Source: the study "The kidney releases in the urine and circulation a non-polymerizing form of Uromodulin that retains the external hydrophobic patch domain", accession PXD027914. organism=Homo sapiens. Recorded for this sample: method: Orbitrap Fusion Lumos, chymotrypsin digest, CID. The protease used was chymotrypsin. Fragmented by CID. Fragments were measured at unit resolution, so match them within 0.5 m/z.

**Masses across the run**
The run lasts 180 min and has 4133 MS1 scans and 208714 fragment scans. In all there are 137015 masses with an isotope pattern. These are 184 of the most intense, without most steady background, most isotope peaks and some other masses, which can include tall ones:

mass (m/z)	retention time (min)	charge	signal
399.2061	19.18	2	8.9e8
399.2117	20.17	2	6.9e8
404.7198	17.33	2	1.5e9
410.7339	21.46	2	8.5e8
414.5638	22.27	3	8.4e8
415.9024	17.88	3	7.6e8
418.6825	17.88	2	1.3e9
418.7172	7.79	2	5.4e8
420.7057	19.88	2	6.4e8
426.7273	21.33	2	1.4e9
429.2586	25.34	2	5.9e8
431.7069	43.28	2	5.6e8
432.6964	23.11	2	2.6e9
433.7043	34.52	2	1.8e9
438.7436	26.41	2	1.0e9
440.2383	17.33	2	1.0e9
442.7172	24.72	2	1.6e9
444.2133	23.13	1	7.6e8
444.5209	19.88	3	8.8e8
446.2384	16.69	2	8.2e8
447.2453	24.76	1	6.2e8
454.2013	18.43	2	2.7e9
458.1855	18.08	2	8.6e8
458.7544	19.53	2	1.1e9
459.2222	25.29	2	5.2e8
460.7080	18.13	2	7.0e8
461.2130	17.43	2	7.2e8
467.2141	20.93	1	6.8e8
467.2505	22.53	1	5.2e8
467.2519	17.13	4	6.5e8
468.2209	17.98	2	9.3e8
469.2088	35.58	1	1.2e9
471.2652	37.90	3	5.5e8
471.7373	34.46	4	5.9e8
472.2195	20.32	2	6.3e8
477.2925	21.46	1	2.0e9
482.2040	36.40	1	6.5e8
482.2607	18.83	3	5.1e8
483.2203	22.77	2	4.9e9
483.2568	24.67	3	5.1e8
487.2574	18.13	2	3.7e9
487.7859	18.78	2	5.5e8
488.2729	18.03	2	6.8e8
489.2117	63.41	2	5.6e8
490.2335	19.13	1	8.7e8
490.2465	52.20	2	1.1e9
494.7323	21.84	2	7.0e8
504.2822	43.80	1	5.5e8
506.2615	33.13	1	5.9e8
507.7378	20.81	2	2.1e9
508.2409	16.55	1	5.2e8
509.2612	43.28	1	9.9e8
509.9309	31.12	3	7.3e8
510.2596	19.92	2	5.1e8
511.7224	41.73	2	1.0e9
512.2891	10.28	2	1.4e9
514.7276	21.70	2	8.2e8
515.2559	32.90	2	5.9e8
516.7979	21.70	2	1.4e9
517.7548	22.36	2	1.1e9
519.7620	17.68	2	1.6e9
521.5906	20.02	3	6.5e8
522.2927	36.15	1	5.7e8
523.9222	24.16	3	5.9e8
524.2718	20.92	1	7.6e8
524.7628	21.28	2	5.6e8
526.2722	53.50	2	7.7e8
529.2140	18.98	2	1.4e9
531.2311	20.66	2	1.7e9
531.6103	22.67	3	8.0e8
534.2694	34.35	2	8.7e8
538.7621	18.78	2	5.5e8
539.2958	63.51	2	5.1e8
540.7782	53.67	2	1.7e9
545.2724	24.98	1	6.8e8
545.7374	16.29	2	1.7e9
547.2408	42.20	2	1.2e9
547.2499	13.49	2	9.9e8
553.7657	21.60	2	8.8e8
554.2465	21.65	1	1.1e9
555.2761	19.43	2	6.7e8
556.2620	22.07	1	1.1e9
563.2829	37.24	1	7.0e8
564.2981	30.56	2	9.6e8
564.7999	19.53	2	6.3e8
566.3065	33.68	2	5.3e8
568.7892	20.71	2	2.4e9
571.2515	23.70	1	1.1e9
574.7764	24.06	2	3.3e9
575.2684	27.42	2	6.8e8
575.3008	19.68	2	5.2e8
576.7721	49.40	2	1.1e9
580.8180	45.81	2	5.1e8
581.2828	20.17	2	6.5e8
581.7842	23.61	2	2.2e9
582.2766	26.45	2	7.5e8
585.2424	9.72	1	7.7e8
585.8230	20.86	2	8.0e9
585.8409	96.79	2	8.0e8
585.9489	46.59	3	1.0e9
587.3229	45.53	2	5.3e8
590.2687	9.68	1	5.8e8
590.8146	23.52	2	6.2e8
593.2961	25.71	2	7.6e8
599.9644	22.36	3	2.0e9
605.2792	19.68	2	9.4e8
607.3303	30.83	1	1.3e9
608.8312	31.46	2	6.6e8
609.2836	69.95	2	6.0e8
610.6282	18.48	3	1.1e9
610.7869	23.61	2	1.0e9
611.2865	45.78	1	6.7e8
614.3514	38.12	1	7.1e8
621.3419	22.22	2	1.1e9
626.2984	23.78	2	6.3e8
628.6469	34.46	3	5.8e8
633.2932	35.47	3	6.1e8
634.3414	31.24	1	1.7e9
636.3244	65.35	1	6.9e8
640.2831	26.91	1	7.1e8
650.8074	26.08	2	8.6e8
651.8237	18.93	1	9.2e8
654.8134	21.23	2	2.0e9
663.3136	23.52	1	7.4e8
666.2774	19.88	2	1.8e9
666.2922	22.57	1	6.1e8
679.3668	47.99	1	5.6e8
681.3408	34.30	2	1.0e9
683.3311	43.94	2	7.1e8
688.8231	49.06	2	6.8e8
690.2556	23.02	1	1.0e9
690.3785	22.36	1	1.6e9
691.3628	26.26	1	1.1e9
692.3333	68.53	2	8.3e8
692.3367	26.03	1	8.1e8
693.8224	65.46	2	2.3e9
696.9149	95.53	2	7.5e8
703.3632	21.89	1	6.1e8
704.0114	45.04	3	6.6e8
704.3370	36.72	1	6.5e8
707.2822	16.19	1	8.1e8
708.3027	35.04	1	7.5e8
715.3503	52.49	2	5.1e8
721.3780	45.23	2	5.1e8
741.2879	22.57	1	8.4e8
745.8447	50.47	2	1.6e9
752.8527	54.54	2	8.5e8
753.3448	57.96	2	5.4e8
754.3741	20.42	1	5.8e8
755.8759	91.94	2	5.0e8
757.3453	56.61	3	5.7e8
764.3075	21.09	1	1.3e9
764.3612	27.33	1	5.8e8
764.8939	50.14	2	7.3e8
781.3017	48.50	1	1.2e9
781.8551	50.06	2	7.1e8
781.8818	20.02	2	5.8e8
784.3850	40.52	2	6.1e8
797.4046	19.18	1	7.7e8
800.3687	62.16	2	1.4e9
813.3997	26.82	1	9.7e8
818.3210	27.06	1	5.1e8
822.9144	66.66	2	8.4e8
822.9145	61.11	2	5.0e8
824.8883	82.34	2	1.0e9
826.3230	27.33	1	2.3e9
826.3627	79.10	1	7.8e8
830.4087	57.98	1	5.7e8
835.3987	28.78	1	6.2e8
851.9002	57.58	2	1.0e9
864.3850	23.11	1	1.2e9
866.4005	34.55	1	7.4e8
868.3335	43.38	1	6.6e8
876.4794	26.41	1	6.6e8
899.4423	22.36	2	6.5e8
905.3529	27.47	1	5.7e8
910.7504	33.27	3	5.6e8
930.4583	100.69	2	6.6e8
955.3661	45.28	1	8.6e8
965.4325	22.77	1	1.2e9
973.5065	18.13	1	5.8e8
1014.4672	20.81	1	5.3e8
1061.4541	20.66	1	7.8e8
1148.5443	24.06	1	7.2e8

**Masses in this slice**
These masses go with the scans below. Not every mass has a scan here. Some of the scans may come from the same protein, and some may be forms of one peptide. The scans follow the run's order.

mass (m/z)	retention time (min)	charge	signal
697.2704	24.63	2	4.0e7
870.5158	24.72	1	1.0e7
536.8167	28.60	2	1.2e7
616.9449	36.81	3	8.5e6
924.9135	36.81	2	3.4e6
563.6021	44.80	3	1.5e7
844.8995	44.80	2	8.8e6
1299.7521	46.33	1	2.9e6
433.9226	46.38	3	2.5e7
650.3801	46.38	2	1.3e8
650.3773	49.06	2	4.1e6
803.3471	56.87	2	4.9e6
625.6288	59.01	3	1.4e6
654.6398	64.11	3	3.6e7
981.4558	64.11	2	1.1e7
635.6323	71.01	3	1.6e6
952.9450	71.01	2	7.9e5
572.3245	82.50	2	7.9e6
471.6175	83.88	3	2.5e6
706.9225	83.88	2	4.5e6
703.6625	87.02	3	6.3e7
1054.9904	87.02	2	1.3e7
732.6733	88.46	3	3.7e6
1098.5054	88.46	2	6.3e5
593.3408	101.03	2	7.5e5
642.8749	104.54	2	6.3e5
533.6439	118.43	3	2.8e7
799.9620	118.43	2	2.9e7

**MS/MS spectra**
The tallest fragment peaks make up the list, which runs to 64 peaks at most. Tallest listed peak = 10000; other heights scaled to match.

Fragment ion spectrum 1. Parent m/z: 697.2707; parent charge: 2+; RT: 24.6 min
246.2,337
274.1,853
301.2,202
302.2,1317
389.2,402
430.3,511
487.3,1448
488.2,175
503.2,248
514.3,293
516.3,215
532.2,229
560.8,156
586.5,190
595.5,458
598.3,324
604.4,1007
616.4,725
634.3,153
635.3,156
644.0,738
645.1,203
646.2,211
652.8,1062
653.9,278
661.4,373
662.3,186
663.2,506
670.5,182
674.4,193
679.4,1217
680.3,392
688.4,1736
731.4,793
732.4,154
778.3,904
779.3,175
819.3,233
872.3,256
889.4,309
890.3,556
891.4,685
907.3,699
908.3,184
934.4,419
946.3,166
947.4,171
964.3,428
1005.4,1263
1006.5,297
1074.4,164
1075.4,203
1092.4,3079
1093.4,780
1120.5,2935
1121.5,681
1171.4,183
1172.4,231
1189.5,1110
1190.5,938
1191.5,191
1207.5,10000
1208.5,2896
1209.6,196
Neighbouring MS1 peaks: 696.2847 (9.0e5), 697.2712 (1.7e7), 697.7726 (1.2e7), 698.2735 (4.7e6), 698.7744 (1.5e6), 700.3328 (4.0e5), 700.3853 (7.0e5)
Leading candidate: SWDNC(+57.02)DEGKDPA, 0.99
Source protein: Ganglioside GM2 activator (GM2A, P17900)
Interpreted peaks: 246.2: a2 | 274.1: b2 | 302.2: y3 | 389.2: b3 | 430.3: y4 | 487.3: y5 | 488.2: y5 iso1 | 503.2: b4 | 598.3: y6-H2O | 604.4: b10++ | 616.4: y6 | 646.2: b5-NH3 | 652.8: b11++ | 663.2: b5 | 688.4: parent-H2O++ | 731.4: y7 | 732.4: y7 iso1 | 778.3: b6 | 779.3: b6 iso1 | 889.4: b7-H2O | 890.3: b7-NH3 | 891.4: y8 | 907.3: b7 | 908.3: b7 iso1 | 946.3: b8-H2O | 947.4: b8-NH3 | 964.3: b8 | 1005.4: y9 | 1006.5: y9 iso1 | 1074.4: b9-H2O | 1075.4: b9-NH3 | 1092.4: b9 | 1093.4: b9 iso1 | 1120.5: y10 | 1121.5: y10 iso1 | 1189.5: b10-H2O | 1207.5: b10 | 1208.5: b10 iso1

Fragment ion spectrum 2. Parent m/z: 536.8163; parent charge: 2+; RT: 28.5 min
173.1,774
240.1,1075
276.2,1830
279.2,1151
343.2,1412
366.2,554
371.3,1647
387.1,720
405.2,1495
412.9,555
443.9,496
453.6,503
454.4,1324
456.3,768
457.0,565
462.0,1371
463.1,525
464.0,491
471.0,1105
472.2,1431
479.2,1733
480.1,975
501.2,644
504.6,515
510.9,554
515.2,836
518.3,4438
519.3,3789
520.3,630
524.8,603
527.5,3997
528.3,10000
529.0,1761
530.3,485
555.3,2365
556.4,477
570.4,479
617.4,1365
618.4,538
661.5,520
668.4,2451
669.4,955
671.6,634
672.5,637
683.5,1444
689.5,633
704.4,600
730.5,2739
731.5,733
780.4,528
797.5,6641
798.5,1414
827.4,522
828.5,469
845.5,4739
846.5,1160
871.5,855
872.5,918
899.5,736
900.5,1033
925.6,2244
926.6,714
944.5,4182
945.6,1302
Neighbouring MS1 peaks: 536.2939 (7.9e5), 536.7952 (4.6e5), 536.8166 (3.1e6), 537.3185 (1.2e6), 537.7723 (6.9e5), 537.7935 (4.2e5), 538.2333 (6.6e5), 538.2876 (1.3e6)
Leading candidate: KVDLVLEKE, 0.99
Source protein: Ganglioside GM2 activator (GM2A, P17900)
Interpreted peaks: 276.2: y2 | 343.2: b3 | 387.1: y3-H2O | 405.2: y3 | 456.3: b4 | 501.2: y4-NH3 | 518.3: y4 | 527.5: parent-H2O++ | 555.3: b5 | 556.4: b5 iso1 | 617.4: y5 | 618.4: y5 iso1 | 668.4: b6 | 669.4: b6 iso1 | 730.5: y6 | 731.5: y6 iso1 | 780.4: b7-NH3 | 797.5: b7 | 798.5: b7 iso1 | 827.4: y7-H2O | 845.5: y7 | 846.5: y7 iso1 | 925.6: b8 | 944.5: y8 | 945.6: y8 iso1

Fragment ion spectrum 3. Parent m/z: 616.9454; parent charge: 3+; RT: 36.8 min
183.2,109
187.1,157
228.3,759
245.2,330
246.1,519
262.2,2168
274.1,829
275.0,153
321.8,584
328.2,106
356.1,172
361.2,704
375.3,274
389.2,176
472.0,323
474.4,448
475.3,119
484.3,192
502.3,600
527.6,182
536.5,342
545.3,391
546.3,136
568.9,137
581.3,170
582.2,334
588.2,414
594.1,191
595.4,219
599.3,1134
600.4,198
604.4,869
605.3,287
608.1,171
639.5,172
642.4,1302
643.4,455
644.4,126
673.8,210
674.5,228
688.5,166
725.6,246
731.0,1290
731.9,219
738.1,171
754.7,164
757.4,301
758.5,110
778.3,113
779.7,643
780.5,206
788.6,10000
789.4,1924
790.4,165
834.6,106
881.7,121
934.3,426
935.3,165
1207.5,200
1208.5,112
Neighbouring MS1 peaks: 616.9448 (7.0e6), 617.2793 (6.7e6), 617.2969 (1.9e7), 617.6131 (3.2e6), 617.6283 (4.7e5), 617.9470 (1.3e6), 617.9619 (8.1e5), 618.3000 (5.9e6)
Compared with scan 1, the neutral mass is about 455.29 Da heavier. The peaks in common include that scan's b2, b10 and b10++. Shifted by that mass: that scan's y3 to 757.4 (y7 here).
Leading candidate: SWDNC(+57.02)DEGKDPAVIRS, 0.99
Source protein: Ganglioside GM2 activator (GM2A, P17900)
Interpreted peaks: 245.2: y2-NH3 | 246.1: a2 | 262.2: y2 | 274.1: b2 | 321.8: y6++ | 361.2: a3 | 375.3: y3 | 472.0: y9++ | 474.4: y4 | 475.3: y4 iso1 | 536.5: y10++ | 545.3: y5 | 546.3: y5 iso1 | 595.4: b10-H2O++ | 604.4: b10++ | 642.4: y6 | 643.4: y6 iso1 | 673.8: y12++ | 731.0: y13++ | 757.4: y7 | 758.5: y7 iso1 | 788.6: y14++ | 1207.5: b10 | 1208.5: b10 iso1

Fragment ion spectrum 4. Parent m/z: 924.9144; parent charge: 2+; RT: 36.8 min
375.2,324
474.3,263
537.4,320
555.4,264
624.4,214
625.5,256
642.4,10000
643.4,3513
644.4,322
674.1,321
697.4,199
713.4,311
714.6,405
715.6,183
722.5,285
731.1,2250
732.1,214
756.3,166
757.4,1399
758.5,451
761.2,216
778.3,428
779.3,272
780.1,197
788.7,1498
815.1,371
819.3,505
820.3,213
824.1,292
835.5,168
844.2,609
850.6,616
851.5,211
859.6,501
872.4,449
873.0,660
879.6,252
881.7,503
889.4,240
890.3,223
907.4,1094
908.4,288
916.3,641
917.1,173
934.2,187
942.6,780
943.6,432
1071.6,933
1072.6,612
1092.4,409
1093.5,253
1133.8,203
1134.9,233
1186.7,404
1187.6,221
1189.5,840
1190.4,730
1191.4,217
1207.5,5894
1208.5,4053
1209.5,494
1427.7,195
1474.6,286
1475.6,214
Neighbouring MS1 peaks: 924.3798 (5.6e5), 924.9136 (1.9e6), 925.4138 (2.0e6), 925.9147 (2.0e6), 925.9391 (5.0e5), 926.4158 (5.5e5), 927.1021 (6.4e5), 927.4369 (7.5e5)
Same neutral mass as scan 3, in a different charge state and at about the same time. Shared peaks include scan 3's b10, y3, y4, y6, y7, y12++, y13++ and y14++.
Leading candidate: SWDNC(+57.02)DEGKDPAVIRS, 0.99
Source protein: Ganglioside GM2 activator (GM2A, P17900)
Interpreted peaks: 375.2: y3 | 474.3: y4 | 624.4: y6-H2O | 625.5: y6-NH3 | 642.4: y6 | 643.4: y6 iso1 | 674.1: y12++ | 731.1: y13++ | 757.4: y7 | 758.5: y7 iso1 | 761.2: b6-NH3 | 778.3: b6 | 779.3: b6 iso1 | 788.7: y14++ | 889.4: b7-H2O | 907.4: b7 | 908.4: b7 iso1 | 942.6: y9 | 943.6: y9 iso1 | 1071.6: y10 | 1072.6: y10 iso1 | 1092.4: b9 | 1093.5: b9 iso1 | 1186.7: y11 | 1187.6: y11 iso1 | 1189.5: b10-H2O | 1207.5: b10 | 1208.5: b10 iso1 | 1474.6: b13 | 1475.6: b13 iso1

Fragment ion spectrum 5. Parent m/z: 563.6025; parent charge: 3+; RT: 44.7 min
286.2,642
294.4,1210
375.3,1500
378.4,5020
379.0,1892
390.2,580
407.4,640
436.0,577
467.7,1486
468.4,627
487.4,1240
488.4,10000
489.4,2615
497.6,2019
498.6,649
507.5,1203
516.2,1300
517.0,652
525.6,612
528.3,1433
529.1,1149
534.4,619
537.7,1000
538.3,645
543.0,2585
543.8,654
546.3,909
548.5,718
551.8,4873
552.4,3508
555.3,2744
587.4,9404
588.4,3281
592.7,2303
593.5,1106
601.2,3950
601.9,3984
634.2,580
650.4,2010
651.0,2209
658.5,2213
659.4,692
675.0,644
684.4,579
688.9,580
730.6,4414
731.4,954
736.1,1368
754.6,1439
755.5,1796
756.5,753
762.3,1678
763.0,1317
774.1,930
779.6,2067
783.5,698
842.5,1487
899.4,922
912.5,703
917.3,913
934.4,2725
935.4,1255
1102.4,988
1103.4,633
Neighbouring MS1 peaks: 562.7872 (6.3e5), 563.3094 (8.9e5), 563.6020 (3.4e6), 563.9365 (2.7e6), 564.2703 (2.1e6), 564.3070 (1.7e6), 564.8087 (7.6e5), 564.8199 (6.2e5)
Leading candidate: DNC(+57.02)DEGKDPAVIRSL, 0.99
Source protein: Ganglioside GM2 activator (GM2A, P17900)
Interpreted peaks: 294.4: y5++ | 375.3: y3 | 378.4: y7++ | 390.2: b3 | 436.0: y8++ | 467.7: b8++ | 488.4: y4 | 489.4: y4 iso1 | 516.2: b9++ | 528.3: y10++ | 551.8: b10++ | 587.4: y5 | 588.4: y5 iso1 | 601.2: b11++ | 634.2: b5 | 650.4: y12++ | 658.5: y6 | 659.4: y6 iso1 | 730.6: y13++ | 736.1: b13++ | 755.5: y7 | 756.5: y7 iso1 | 779.6: b14++ | 917.3: b8-NH3 | 934.4: b8 | 935.4: b8 iso1 | 1102.4: b10 | 1103.4: b10 iso1

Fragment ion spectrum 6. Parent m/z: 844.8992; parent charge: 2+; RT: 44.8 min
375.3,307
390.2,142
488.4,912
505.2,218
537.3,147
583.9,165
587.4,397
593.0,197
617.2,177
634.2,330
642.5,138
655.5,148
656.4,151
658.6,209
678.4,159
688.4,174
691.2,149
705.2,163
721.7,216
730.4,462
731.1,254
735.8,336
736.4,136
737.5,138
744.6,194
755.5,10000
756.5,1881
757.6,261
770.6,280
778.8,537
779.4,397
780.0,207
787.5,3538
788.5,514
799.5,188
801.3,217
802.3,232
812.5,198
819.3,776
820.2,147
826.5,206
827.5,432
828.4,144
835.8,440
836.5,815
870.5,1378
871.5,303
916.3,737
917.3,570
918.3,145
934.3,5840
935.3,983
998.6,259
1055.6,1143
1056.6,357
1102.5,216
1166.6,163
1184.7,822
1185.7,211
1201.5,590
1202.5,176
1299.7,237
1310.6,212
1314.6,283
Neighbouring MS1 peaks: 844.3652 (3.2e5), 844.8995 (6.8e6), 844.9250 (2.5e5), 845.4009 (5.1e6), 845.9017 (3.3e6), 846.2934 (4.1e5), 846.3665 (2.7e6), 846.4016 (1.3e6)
The same neutral mass as scan 5, in a different charge state and at about the same time. Recurring here: that scan's b8, b10, y3, y4, y5, y6, y7 and y13++.
Leading candidate: DNC(+57.02)DEGKDPAVIRSL, 0.99
Source protein: Ganglioside GM2 activator (GM2A, P17900)
Interpreted peaks: 375.3: y3 | 488.4: y4 | 505.2: b4 | 587.4: y5 | 634.2: b5 | 658.6: y6 | 730.4: y13++ | 755.5: y7 | 756.5: y7 iso1 | 787.5: y14++ | 801.3: b7-H2O | 802.3: b7-NH3 | 819.3: b7 | 820.2: b7 iso1 | 870.5: y8 | 871.5: y8 iso1 | 916.3: b8-H2O | 934.3: b8 | 935.3: b8 iso1 | 998.6: y9 | 1055.6: y10 | 1056.6: y10 iso1 | 1102.5: b10 | 1184.7: y11 | 1185.7: y11 iso1 | 1201.5: b11 | 1202.5: b11 iso1 | 1299.7: y12 | 1314.6: b12

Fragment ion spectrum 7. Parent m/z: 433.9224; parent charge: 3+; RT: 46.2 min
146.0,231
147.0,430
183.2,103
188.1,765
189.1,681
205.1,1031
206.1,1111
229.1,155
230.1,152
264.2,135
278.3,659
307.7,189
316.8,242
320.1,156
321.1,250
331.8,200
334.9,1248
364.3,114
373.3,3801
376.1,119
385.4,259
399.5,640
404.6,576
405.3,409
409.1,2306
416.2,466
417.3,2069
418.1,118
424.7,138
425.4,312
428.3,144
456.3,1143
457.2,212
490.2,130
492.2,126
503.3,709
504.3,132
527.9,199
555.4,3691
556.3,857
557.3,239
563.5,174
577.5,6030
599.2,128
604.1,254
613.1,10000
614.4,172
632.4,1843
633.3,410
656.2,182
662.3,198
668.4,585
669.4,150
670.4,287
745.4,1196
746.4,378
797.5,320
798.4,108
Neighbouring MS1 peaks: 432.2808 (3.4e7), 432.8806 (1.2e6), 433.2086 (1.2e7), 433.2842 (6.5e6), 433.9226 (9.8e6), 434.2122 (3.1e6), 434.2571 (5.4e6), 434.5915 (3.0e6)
Against scan 2, this peptide measures about 227.13 Da heavier. Recurring here: scan 2's b4, b5, b6 and b7. Shifted by that mass: that scan's y2 to 503.3 (y5 here), y3 to 632.4 (y6 here), y4 to 745.4 (y7 here).
Leading candidate: KVDLVLEKEVAG, 0.99
Source protein: Ganglioside GM2 activator (GM2A, P17900)
Interpreted peaks: 147.0: y2 | 278.3: b5++ | 316.8: y6++ | 334.9: b6++ | 373.3: y7++ | 399.5: b7++ | 409.1: b11+++ | 456.3: b4 | 457.2: b4 iso1 | 503.3: y5 | 504.3: y5 iso1 | 555.4: b5 | 556.3: b5 iso1 | 577.5: b10++ | 613.1: b11++ | 632.4: y6 | 633.3: y6 iso1 | 668.4: b6 | 669.4: b6 iso1 | 745.4: y7 | 746.4: y7 iso1 | 797.5: b7 | 798.4: b7 iso1

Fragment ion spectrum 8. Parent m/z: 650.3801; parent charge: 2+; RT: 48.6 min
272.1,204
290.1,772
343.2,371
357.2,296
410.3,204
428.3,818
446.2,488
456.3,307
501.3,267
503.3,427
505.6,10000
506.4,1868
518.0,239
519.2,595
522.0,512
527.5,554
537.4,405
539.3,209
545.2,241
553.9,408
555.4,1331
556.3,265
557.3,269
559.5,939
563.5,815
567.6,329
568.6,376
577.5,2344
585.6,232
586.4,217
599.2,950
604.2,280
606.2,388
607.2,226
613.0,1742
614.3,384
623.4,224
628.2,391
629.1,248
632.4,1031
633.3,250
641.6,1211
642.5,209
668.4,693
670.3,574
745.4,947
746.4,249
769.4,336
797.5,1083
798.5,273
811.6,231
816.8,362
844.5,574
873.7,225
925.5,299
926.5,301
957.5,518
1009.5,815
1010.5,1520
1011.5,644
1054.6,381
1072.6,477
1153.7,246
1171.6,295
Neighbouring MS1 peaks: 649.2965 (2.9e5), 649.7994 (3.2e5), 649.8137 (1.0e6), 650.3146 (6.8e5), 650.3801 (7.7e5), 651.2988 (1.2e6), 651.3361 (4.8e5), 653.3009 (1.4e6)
Same neutral mass as scan 7, at another charge, but 2 min later. Recurring here: that scan's b4, b5, b6, b7, b11++, y5, y6 and y7.
Leading candidate: KVDLVLEKEVAG, 0.99
Source protein: Ganglioside GM2 activator (GM2A, P17900)
Interpreted peaks: 343.2: b3 | 357.2: y4-H2O | 428.3: a4 | 456.3: b4 | 503.3: y5 | 537.4: b5-H2O | 555.4: b5 | 556.3: b5 iso1 | 577.5: b10++ or y11-H2O++ | 613.0: b11++ | 614.3: y6-H2O | 632.4: y6 | 633.3: y6 iso1 | 641.6: parent-H2O++ | 668.4: b6 | 745.4: y7 | 746.4: y7 iso1 | 797.5: b7 | 798.5: b7 iso1 | 844.5: y8 | 925.5: b8 | 957.5: y9 | 1072.6: y10 | 1171.6: y11

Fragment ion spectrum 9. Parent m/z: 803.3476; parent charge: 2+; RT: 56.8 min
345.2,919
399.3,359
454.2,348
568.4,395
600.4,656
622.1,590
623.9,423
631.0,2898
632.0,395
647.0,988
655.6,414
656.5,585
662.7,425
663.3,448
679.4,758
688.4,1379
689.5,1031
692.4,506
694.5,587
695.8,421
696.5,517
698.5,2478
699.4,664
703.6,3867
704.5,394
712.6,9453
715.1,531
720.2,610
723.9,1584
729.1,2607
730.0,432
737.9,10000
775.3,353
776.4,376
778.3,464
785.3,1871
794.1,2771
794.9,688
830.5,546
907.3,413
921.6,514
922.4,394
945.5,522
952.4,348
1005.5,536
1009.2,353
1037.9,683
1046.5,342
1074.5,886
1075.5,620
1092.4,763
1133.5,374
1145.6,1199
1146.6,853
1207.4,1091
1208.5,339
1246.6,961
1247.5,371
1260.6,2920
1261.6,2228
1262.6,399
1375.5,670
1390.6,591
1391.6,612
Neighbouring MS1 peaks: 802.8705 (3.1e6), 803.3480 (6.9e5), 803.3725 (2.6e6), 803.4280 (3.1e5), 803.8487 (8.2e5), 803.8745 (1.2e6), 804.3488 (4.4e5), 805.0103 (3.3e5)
Relative to scan 1, this peptide measures about 212.15 Da heavier. The peaks in common include that scan's b5, b6, b7, b9 and b10.
Leading candidate: SWDNC(+57.02)DEGKDPAVI, 0.99
Source protein: Ganglioside GM2 activator (GM2A, P17900)
Interpreted peaks: 399.3: y4 | 663.3: b5 | 688.4: b12++ | 737.9: b13++ | 778.3: b6 | 794.1: parent-H2O++ | 907.3: b7 | 1074.5: b9-H2O | 1092.4: b9 | 1207.4: b10 | 1208.5: b10 iso1 | 1375.5: b12

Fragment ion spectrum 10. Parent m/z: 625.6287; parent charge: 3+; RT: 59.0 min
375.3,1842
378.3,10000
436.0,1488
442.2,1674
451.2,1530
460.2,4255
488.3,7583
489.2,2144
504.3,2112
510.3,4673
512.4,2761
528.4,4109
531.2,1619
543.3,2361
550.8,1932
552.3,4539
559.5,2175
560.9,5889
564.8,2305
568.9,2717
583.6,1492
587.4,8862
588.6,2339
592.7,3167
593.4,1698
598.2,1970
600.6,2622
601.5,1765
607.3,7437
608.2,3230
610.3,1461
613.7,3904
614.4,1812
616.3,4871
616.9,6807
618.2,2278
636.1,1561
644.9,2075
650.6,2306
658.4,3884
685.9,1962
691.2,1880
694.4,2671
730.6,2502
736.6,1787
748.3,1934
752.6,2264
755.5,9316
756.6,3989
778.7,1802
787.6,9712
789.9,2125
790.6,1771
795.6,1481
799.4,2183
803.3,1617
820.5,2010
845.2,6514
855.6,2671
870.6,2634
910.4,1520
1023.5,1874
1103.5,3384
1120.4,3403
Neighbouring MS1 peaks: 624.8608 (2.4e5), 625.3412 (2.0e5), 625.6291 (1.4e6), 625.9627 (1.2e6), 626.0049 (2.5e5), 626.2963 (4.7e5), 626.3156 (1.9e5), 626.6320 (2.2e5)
Relative to scan 5, the neutral mass is about 186.08 Da heavier. The peaks in common include scan 5's y5, y6, y7, y7++, y8++, y10++, y12++ and y13++. Moved by the same mass, divided by the ion's charge: scan 5's b8 to 1120.4 (b9 here), b8++ to 560.9 (b9++ here), b10++ to 644.9 (b11++ here), b11++ to 694.4 (b12++ here).
Leading candidate: WDNC(+57.02)DEGKDPAVIRSL, 0.99
Source protein: Ganglioside GM2 activator (GM2A, P17900)
Interpreted peaks: 375.3: y3 | 378.3: y7++ | 436.0: y8++ | 488.3: y4 | 489.2: y4 iso1 | 528.4: y10++ | 560.9: b9++ | 587.4: y5 | 588.6: y5 iso1 | 592.7: y11++ | 644.9: b11++ | 650.6: y12++ | 658.4: y6 | 691.2: b5 | 694.4: b12++ | 730.6: y13++ | 755.5: y7 | 756.6: y7 iso1 | 787.6: y14++ | 845.2: y15++ | 870.6: y8 | 1120.4: b9

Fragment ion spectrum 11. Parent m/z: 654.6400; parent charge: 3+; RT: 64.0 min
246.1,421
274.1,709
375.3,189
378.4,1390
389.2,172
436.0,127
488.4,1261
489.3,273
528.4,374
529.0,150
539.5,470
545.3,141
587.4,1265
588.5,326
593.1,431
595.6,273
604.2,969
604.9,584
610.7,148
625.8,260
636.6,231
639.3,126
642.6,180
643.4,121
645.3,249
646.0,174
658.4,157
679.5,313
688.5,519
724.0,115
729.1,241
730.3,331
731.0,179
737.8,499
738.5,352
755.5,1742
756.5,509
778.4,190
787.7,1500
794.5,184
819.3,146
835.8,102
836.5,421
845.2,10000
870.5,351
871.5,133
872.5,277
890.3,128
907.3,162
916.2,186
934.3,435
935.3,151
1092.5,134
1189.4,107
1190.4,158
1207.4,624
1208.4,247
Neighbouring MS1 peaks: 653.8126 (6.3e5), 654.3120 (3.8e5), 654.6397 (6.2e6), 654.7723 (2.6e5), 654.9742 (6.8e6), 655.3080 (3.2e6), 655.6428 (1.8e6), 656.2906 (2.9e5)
Compared with scan 10, the neutral mass is about 87.03 Da heavier. Recurring here: that scan's y7, y7++, y8, y10++, y11++, y13++, y14++ and y15++. Shifted by that mass, divided by the ion's charge: scan 10's b9 to 1207.4 (b10 here), b9++ to 604.2 (b10++ here), b11++ to 688.5 (b12++ here), b12++ to 737.8 (b13++ here).
Leading candidate: SWDNC(+57.02)DEGKDPAVIRSL, 0.99
Source protein: Ganglioside GM2 activator (GM2A, P17900)
Interpreted peaks: 246.1: a2 | 274.1: b2 | 378.4: y7++ | 488.4: y4 | 489.3: y4 iso1 | 528.4: y10++ | 587.4: y5 | 588.5: y5 iso1 | 593.1: y11++ | 604.2: b10++ | 645.3: b5-H2O | 688.5: b12++ | 730.3: y13++ | 737.8: b13++ | 755.5: y7 | 756.5: y7 iso1 | 787.7: y14++ | 845.2: y15++ | 870.5: y8 | 871.5: y8 iso1 | 872.5: b15++ | 1092.5: b9 | 1207.4: b10 | 1208.4: b10 iso1

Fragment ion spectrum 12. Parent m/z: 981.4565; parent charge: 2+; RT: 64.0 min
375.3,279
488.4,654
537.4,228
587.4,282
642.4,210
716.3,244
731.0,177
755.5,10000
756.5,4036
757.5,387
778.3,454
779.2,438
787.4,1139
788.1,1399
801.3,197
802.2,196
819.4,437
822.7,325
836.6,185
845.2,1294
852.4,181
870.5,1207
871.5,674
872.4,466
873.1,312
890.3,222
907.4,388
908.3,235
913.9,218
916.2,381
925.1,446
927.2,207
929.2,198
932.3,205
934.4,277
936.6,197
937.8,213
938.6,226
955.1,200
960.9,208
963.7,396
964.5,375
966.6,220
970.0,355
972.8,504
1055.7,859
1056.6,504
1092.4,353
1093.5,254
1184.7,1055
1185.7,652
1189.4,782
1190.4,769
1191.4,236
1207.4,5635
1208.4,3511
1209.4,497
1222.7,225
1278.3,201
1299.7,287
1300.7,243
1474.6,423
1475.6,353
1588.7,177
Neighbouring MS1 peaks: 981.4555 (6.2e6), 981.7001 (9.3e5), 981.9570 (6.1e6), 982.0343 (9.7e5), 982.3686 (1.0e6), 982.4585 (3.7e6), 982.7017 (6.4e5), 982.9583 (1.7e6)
The same neutral mass as scan 11, at another charge and at about the same time. Shared peaks include that scan's b9, b10, y4, y5, y7, y8, y14++ and y15++.
Leading candidate: SWDNC(+57.02)DEGKDPAVIRSL, 0.99
Source protein: Ganglioside GM2 activator (GM2A, P17900)
Interpreted peaks: 375.3: y3 | 488.4: y4 | 587.4: y5 | 755.5: y7 | 756.5: y7 iso1 | 778.3: b6 | 787.4: y14++ | 845.2: y15++ | 870.5: y8 | 871.5: y8 iso1 | 890.3: b7-NH3 | 907.4: b7 | 908.3: b7 iso1 | 1055.7: y10 | 1056.6: y10 iso1 | 1092.4: b9 | 1093.5: b9 iso1 | 1184.7: y11 | 1185.7: y11 iso1 | 1189.4: b10-H2O | 1207.4: b10 | 1208.4: b10 iso1 | 1299.7: y12 | 1300.7: y12 iso1 | 1474.6: b13 | 1475.6: b13 iso1

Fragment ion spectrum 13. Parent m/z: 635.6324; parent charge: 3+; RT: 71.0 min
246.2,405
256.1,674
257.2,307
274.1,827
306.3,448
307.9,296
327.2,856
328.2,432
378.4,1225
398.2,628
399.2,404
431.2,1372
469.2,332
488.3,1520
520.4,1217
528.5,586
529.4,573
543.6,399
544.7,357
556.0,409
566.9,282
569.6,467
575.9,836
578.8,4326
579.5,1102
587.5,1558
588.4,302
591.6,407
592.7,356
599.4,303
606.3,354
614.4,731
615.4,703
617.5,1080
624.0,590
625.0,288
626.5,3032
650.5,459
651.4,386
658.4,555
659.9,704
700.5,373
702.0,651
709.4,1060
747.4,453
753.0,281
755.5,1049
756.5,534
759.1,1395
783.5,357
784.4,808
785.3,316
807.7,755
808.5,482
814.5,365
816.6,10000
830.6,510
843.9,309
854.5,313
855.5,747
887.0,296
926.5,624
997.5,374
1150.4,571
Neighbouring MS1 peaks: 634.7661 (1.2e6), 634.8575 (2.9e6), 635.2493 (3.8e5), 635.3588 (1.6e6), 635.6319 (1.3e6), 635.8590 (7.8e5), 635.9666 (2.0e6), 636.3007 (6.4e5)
Compared with scan 11, the neutral mass is about 57.02 Da lighter. The peaks in common include scan 11's b2, y4, y5, y7, y7++ and y10++. Shifted by that mass, divided by the ion's charge: that scan's b10 to 1150.4, b10++ to 575.9, b12++ to 659.9, b13++ to 709.4, b15++ to 843.9.
Leading candidate: SWDNCDEGKDPAVIRSL, 0.99
Source protein: Ganglioside GM2 activator (GM2A, P17900)
Interpreted peaks: 246.2: a2 | 256.1: b2-H2O | 274.1: b2 | 378.4: y7++ | 488.3: y4 | 528.5: y10++ | 575.9: b10++ | 587.5: y5 | 588.4: y5 iso1 | 606.3: b5 | 650.5: y12++ | 658.4: y6 | 659.9: b12++ | 702.0: y13++ | 709.4: b13++ | 755.5: y7 | 756.5: y7 iso1 | 759.1: y14++ | 816.6: y15++ | 843.9: b15++ | 1150.4: b10

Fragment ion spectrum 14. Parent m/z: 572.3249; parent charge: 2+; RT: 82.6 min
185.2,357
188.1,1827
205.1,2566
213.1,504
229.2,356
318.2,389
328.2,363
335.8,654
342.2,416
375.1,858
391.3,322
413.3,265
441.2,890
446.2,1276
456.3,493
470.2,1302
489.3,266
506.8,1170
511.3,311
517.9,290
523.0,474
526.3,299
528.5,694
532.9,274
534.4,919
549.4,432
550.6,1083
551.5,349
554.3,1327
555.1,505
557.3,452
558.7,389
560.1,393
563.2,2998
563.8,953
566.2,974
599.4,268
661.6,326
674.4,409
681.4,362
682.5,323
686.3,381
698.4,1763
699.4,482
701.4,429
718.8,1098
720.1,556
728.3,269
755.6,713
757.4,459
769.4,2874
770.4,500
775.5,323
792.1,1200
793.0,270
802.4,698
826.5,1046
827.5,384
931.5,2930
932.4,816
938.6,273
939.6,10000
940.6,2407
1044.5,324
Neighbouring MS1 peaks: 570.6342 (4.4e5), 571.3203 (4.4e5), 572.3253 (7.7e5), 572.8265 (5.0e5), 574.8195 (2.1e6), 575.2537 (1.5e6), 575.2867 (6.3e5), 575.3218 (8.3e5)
Leading candidate: VLEKEVAGLW, 0.99
Source protein: Ganglioside GM2 activator (GM2A, P17900)
Interpreted peaks: 185.2: a2 | 188.1: y1-NH3 | 205.1: y1 | 213.1: b2 | 318.2: y2 | 342.2: b3 | 375.1: y3 | 446.2: y4 | 470.2: b4 | 563.2: parent-H2O++ | 599.4: b5 | 674.4: y6 | 681.4: b6-NH3 | 698.4: b6 | 699.4: b6 iso1 | 769.4: b7 | 770.4: b7 iso1 | 802.4: y7 | 826.5: b8 | 827.5: b8 iso1 | 931.5: y8 | 932.4: y8 iso1 | 939.6: b9 | 940.6: b9 iso1 | 1044.5: y9

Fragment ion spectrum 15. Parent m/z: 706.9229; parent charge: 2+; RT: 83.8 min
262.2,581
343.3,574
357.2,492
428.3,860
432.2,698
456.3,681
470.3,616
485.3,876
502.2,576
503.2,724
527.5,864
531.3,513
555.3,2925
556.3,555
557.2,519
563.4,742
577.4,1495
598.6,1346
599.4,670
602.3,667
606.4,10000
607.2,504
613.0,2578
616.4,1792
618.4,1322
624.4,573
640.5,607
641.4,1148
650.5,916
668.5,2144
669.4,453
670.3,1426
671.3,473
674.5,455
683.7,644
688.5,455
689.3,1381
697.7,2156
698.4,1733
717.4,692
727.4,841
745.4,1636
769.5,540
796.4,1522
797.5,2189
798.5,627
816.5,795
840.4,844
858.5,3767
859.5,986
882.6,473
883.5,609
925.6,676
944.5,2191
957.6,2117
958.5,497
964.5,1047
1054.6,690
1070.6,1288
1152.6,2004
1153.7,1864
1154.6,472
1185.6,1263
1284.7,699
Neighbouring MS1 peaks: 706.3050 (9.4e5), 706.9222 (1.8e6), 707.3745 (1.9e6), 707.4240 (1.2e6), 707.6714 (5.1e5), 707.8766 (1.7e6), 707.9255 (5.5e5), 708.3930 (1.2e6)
Compared with scan 8, this peptide measures about 113.09 Da heavier. Recurring here: that scan's b3, b4, b5, b6, b7, b8 and b11++. Moved by the same mass: that scan's y5 to 616.4 (y6 here), y6 to 745.4 (y7 here), y7 to 858.5 (y8 here), y8 to 957.6 (y9 here), y9 to 1070.6 (y10 here).
Leading candidate: KVDLVLEKEVAGL, 0.99
Source protein: Ganglioside GM2 activator (GM2A, P17900)
Interpreted peaks: 343.3: b3 | 428.3: a4 | 456.3: b4 | 555.3: b5 | 556.3: b5 iso1 | 577.4: b10++ | 613.0: b11++ | 616.4: y6 | 641.4: b12++ | 650.5: b6-H2O | 668.5: b6 | 669.4: b6 iso1 | 727.4: y7-H2O | 745.4: y7 | 769.5: a7 | 797.5: b7 | 798.5: b7 iso1 | 840.4: y8-H2O | 858.5: y8 | 859.5: y8 iso1 | 925.6: b8 | 957.6: y9 | 958.5: y9 iso1 | 1054.6: b9 | 1070.6: y10 | 1185.6: y11 | 1284.7: y12

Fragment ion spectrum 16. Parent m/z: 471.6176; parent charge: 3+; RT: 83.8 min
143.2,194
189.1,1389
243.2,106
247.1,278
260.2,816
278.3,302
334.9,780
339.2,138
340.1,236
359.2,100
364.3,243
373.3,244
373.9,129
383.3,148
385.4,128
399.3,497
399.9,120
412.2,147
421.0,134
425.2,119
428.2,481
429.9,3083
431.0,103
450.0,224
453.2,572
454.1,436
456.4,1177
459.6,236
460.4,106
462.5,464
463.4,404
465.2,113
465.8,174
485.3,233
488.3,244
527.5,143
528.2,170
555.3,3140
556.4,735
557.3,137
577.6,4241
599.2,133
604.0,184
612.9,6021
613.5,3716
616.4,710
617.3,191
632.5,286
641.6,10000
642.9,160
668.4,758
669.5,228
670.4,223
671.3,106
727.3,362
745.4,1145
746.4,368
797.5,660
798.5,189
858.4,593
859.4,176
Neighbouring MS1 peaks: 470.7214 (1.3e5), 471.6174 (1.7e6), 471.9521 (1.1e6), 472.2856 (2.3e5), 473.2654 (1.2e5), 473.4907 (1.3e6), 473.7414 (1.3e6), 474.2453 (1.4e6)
The same neutral mass as scan 15, at another charge and at about the same time. Shared peaks include that scan's b6, b7, b10++, b11++, b12++, y6, y7 and y8.
Leading candidate: KVDLVLEKEVAGL, 0.99
Source protein: Ganglioside GM2 activator (GM2A, P17900)
Interpreted peaks: 189.1: y2 | 260.2: y3 | 278.3: b5++ | 334.9: b6++ | 364.3: y7-H2O++ | 373.3: y7++ | 399.3: b7++ | 429.9: y8++ | 456.4: b4 | 488.3: y5 | 555.3: b5 | 556.4: b5 iso1 | 577.6: b10++ | 612.9: b11++ | 616.4: y6 | 617.3: y6 iso1 | 632.5: b12-H2O++ | 641.6: b12++ | 668.4: b6 | 669.5: b6 iso1 | 745.4: y7 | 746.4: y7 iso1 | 797.5: b7 | 798.5: b7 iso1 | 858.4: y8 | 859.4: y8 iso1

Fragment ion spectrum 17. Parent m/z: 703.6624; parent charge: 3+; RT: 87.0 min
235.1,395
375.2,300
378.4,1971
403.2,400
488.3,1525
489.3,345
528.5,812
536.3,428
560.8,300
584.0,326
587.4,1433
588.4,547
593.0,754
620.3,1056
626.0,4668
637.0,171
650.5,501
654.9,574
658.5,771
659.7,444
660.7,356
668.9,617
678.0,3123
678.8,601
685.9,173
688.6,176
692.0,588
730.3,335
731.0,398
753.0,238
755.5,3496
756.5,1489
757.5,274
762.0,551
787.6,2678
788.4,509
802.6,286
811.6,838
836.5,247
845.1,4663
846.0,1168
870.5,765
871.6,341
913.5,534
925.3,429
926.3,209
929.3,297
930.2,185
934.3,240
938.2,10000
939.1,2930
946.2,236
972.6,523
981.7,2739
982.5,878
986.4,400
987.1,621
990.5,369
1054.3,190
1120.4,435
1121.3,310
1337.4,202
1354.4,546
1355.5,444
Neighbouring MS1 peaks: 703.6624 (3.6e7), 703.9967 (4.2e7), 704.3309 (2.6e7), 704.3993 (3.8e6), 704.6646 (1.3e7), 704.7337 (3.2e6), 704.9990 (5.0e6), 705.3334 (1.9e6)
Compared with scan 12, the neutral mass is about 147.07 Da heavier. Shared peaks include scan 12's y3, y4, y5, y7, y8, y14++ and y15++. Shifted by that mass: scan 12's b6 to 925.3 (b7 here), b7 to 1054.3 (b8 here), b10 to 1354.4 (b11 here).
Leading candidate: FSWDNC(+57.02)DEGKDPAVIRSL, 0.99
Source protein: Ganglioside GM2 activator (GM2A, P17900)
Interpreted peaks: 235.1: b2 | 375.2: y3 | 378.4: y7++ | 403.2: b3-H2O | 488.3: y4 | 489.3: y4 iso1 | 528.5: y10++ | 536.3: b4 | 587.4: y5 | 588.4: y5 iso1 | 593.0: y11++ | 620.3: b10++ | 626.0: y16+++ | 650.5: y12++ | 658.5: y6 | 678.0: b11++ | 730.3: y13++ | 755.5: y7 | 756.5: y7 iso1 | 762.0: b13++ | 787.6: y14++ | 811.6: b14++ | 845.1: y15++ | 870.5: y8 | 871.6: y8 iso1 | 925.3: b7 | 926.3: b7 iso1 | 938.2: y16++ | 946.2: b16++ | 981.7: y17++ | 1054.3: b8 | 1354.4: b11 | 1355.5: b11 iso1

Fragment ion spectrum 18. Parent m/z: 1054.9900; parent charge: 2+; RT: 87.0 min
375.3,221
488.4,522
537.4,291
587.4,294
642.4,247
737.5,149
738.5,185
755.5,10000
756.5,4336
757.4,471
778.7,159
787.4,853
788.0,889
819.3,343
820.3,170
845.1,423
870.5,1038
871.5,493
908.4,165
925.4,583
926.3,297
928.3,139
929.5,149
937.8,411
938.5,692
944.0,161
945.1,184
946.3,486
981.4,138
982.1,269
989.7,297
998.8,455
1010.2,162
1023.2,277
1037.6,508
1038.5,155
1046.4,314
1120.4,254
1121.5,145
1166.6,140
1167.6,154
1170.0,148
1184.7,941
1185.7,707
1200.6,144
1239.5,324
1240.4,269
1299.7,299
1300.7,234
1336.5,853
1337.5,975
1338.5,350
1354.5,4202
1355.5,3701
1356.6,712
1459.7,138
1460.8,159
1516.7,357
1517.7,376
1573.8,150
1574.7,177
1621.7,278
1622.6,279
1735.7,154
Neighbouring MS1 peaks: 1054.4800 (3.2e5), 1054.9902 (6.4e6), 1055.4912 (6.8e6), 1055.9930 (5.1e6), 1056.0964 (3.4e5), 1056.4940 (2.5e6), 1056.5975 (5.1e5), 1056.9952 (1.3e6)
Same neutral mass as scan 17, in a different charge state and at about the same time. Shared peaks include scan 17's b11, y3, y4, y5, y7, y8, y14++ and y15++.
Leading candidate: FSWDNC(+57.02)DEGKDPAVIRSL, 0.99
Source protein: Ganglioside GM2 activator (GM2A, P17900)
Interpreted peaks: 375.3: y3 | 488.4: y4 | 587.4: y5 | 755.5: y7 | 756.5: y7 iso1 | 787.4: y14++ | 845.1: y15++ | 870.5: y8 | 871.5: y8 iso1 | 925.4: b7 | 926.3: b7 iso1 | 998.8: y9 | 1184.7: y11 | 1185.7: y11 iso1 | 1239.5: b10 | 1240.4: b10 iso1 | 1299.7: y12 | 1300.7: y12 iso1 | 1336.5: b11-H2O | 1337.5: b11-NH3 | 1338.5: b11-NH3 iso1 | 1354.5: b11 | 1355.5: b11 iso1 | 1621.7: b14 | 1622.6: b14 iso1

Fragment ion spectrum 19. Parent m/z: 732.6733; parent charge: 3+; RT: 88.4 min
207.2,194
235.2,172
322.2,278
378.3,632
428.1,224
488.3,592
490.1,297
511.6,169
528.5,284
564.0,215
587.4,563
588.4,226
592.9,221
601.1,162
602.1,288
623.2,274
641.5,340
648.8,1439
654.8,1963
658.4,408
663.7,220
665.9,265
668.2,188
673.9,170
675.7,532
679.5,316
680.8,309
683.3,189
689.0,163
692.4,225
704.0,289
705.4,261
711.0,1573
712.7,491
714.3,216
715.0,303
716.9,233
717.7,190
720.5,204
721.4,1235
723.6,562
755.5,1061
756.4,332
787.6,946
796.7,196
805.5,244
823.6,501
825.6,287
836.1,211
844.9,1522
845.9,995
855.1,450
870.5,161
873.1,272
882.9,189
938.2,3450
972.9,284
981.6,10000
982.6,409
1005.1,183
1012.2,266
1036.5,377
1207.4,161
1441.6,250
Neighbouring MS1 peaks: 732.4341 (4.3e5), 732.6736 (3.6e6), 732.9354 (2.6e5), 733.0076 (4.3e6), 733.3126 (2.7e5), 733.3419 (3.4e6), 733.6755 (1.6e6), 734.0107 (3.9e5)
Against scan 18, this peptide measures about 87.03 Da heavier. Shared peaks include scan 18's y4, y5, y7, y8, y14++ and y15++. Shifted by that mass: scan 18's b7 to 1012.2 (b8 here), b11 to 1441.6 (b12 here).
Leading candidate: SFSWDNC(+57.02)DEGKDPAVIRSL, 0.99
Source protein: Ganglioside GM2 activator (GM2A, P17900)
Interpreted peaks: 235.2: b2 | 322.2: b3 | 378.3: y7++ | 488.3: y4 | 490.1: b4-H2O | 528.5: y10++ | 587.4: y5 | 588.4: y5 iso1 | 592.9: y11++ | 623.2: b5 | 648.8: y17-H2O+++ | 654.8: y17+++ or b11-H2O++ | 658.4: y6 | 663.7: b11++ | 721.4: b12++ or y13-H2O++ | 755.5: y7 | 756.4: y7 iso1 | 787.6: y14++ | 805.5: b14++ | 844.9: y15++ | 855.1: b15++ | 870.5: y8 | 938.2: y16++ | 981.6: y17++ | 1012.2: b8 | 1441.6: b12

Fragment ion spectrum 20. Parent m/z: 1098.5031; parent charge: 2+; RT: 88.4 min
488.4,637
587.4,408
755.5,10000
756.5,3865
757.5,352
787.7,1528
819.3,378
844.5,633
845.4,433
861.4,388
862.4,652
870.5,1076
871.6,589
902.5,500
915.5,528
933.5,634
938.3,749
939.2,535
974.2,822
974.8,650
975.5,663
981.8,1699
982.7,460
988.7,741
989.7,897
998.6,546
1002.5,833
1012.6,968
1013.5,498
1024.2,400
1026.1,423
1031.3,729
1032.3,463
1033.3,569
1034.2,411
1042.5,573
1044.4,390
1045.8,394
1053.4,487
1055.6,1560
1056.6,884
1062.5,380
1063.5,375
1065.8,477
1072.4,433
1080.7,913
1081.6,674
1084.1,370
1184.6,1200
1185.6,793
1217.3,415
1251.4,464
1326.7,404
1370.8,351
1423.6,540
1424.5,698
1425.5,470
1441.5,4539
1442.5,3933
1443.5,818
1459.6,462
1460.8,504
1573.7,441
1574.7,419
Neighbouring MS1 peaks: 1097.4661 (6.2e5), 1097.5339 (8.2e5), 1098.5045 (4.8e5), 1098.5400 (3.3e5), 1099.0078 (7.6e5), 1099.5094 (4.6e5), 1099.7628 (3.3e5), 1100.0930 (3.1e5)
The same neutral mass as scan 19, in a different charge state and at about the same time. Shared peaks include that scan's b12, y4, y5, y7, y8, y14++ and y17++.
Leading candidate: SFSWDNC(+57.02)DEGKDPAVIRSL, 0.99
Source protein: Ganglioside GM2 activator (GM2A, P17900)
Interpreted peaks: 488.4: y4 | 587.4: y5 | 755.5: y7 | 756.5: y7 iso1 | 787.7: y14++ | 870.5: y8 | 871.6: y8 iso1 | 981.8: y17++ | 989.7: b17++ | 998.6: y9 | 1055.6: y10 | 1056.6: y10 iso1 | 1184.6: y11 | 1185.6: y11 iso1 | 1326.7: b11 | 1423.6: b12-H2O | 1424.5: b12-NH3 | 1425.5: b12-NH3 iso1 | 1441.5: b12 | 1442.5: b12 iso1 | 1573.7: y14 | 1574.7: y14 iso1

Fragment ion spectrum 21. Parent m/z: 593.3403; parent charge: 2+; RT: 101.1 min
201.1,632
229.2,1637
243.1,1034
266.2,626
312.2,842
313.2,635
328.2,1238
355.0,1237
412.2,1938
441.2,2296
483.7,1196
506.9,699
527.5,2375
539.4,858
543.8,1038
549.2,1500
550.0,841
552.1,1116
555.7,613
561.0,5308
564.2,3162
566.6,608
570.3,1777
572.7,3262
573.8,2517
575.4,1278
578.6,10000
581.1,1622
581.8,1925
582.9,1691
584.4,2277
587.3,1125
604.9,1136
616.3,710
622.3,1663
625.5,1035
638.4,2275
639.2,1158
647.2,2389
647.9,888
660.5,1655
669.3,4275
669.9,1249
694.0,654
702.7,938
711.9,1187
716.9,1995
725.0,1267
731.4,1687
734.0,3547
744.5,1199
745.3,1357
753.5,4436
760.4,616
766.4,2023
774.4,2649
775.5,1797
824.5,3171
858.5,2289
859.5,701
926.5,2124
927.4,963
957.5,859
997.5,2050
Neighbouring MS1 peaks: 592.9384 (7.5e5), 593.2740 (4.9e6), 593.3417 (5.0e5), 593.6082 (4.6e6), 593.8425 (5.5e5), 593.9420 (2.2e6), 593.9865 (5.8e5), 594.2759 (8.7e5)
Compared with scan 16, the neutral mass is about 227.16 Da lighter. Shared peaks include scan 16's y6, y7 and y8. Moved by the same mass: that scan's b4 to 229.2 (b2 here), b5 to 328.2 (b3 here), b6 to 441.2 (b4 here), b7 to 570.3 (b5 here).
Leading candidate: DLVLEKEVAGL, 0.90
Source protein: Ganglioside GM2 activator (GM2A, P17900)
Interpreted peaks: 201.1: a2 | 229.2: b2 | 328.2: b3 | 441.2: b4 | 570.3: b5 | 584.4: parent-H2O++ | 616.3: y6 | 745.3: y7 | 858.5: y8 | 859.5: y8 iso1 | 926.5: b8 | 927.4: b8 iso1 | 957.5: y9 | 997.5: b9

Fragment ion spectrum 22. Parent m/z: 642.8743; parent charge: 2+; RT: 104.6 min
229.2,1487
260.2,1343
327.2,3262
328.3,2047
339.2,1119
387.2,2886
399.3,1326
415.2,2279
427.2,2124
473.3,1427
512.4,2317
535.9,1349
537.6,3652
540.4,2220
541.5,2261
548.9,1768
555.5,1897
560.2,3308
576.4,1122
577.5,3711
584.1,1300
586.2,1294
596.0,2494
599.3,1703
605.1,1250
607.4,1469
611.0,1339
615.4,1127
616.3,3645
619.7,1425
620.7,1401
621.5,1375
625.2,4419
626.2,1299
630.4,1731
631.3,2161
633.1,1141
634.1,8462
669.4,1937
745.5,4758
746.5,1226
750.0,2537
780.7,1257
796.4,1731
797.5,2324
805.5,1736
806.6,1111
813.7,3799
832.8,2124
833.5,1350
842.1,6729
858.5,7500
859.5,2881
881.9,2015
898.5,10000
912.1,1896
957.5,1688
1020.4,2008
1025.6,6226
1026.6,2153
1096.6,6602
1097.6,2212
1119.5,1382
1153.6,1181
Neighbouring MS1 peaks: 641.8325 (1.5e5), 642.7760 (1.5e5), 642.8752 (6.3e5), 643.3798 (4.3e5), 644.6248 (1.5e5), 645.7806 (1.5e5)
Against scan 21, the neutral mass is about 99.07 Da heavier. Recurring here: scan 21's y6, y7, y8 and y9. Moved by the same mass: that scan's b3 to 427.2 (b4 here), b4 to 540.4 (b5 here), b5 to 669.4 (b6 here), b8 to 1025.6 (b9 here), b9 to 1096.6 (b10 here).
Leading candidate: VDLVLEKEVAGL, 0.99
Source protein: Ganglioside GM2 activator (GM2A, P17900)
Interpreted peaks: 260.2: y3 | 399.3: a4 | 427.2: b4 | 512.4: a5 | 535.9: y10++ | 540.4: b5 | 577.5: b11++ | 616.3: y6 | 634.1: parent-H2O++ | 669.4: b6 | 745.5: y7 | 746.5: y7 iso1 | 797.5: b7 | 858.5: y8 | 859.5: y8 iso1 | 957.5: y9 | 1025.6: b9 | 1026.6: b9 iso1 | 1096.6: b10 | 1097.6: b10 iso1 | 1153.6: b11

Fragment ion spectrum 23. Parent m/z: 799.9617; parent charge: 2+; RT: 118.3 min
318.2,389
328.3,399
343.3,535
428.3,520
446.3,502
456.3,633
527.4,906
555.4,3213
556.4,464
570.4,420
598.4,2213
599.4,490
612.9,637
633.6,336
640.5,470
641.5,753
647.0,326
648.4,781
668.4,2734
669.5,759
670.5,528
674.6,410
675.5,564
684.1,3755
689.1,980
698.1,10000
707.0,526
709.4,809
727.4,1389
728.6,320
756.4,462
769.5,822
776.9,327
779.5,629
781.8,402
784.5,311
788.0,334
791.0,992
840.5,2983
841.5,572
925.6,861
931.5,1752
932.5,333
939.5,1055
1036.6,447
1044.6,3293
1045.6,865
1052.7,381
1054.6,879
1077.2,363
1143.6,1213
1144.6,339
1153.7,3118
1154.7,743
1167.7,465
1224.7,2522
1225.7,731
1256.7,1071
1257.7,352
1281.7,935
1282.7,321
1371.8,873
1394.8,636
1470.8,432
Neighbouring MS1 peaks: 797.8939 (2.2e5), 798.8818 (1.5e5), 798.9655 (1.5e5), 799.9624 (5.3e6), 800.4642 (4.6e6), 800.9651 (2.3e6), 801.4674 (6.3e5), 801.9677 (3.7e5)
Against scan 15, this peptide measures about 186.08 Da heavier. Recurring here: scan 15's b3, b4, b5, b6, b8 and b9. Moved by the same mass: that scan's y7 to 931.5 (y8 here), y8 to 1044.6 (y9 here), y9 to 1143.6 (y10 here), y10 to 1256.7 (y11 here), y11 to 1371.8 (y12 here).
Leading candidate: KVDLVLEKEVAGLW, 0.99
Source protein: Ganglioside GM2 activator (GM2A, P17900)
Interpreted peaks: 318.2: y2 | 343.3: b3 | 428.3: a4 | 446.3: y4 | 456.3: b4 | 527.4: a5 | 555.4: b5 | 556.4: b5 iso1 | 640.5: a6 | 668.4: b6 | 669.5: b6 iso1 | 689.1: b13-H2O++ | 698.1: b13++ | 769.5: a7 | 779.5: b7-H2O | 784.5: y7-H2O | 791.0: parent-H2O++ | 925.6: b8 | 931.5: y8 | 932.5: y8 iso1 | 1036.6: b9-H2O | 1044.6: y9 | 1045.6: y9 iso1 | 1054.6: b9 | 1143.6: y10 | 1144.6: y10 iso1 | 1153.7: b10 | 1154.7: b10 iso1 | 1224.7: b11 | 1225.7: b11 iso1 | 1256.7: y11 | 1257.7: y11 iso1 | 1281.7: b12 | 1282.7: b12 iso1 | 1371.8: y12 | 1394.8: b13 | 1470.8: y13

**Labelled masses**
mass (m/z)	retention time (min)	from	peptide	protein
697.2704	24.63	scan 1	SWDNC(+57.02)DEGKDPA	GM2A
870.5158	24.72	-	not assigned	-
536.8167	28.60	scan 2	KVDLVLEKE	GM2A
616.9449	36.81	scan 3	SWDNC(+57.02)DEGKDPAVIRS	GM2A
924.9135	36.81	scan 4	SWDNC(+57.02)DEGKDPAVIRS	GM2A
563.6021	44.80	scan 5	DNC(+57.02)DEGKDPAVIRSL	GM2A
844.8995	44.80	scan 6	DNC(+57.02)DEGKDPAVIRSL	GM2A
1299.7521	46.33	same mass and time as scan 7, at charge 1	KVDLVLEKEVAG	GM2A
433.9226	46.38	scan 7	KVDLVLEKEVAG	GM2A
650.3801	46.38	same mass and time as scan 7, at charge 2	KVDLVLEKEVAG	GM2A
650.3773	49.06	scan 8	KVDLVLEKEVAG	GM2A
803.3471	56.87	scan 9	SWDNC(+57.02)DEGKDPAVI	GM2A
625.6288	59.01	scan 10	WDNC(+57.02)DEGKDPAVIRSL	GM2A
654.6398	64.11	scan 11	SWDNC(+57.02)DEGKDPAVIRSL	GM2A
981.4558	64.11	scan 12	SWDNC(+57.02)DEGKDPAVIRSL	GM2A
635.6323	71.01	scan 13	SWDNCDEGKDPAVIRSL	GM2A
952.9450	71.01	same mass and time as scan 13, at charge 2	SWDNCDEGKDPAVIRSL	GM2A
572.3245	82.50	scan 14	VLEKEVAGLW	GM2A
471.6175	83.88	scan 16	KVDLVLEKEVAGL	GM2A
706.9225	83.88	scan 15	KVDLVLEKEVAGL	GM2A
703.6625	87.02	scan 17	FSWDNC(+57.02)DEGKDPAVIRSL	GM2A
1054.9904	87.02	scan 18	FSWDNC(+57.02)DEGKDPAVIRSL	GM2A
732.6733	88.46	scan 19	SFSWDNC(+57.02)DEGKDPAVIRSL	GM2A
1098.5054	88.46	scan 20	SFSWDNC(+57.02)DEGKDPAVIRSL	GM2A
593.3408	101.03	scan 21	DLVLEKEVAGL	GM2A
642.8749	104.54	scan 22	VDLVLEKEVAGL	GM2A
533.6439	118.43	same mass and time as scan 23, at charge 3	KVDLVLEKEVAGLW	GM2A
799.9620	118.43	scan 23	KVDLVLEKEVAGLW	GM2A

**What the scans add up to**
- Scans 1, 2, 3, 4, 5, 6, 7, 8, 9, 10, 11, 12, 13, 14, 15, 16, 17, 18, 19, 20, 21, 22 and 23: 15 peptides of Ganglioside GM2 activator (GM2A, P17900). These scans cover residues 33-51 and 81-94 of its 193 residues.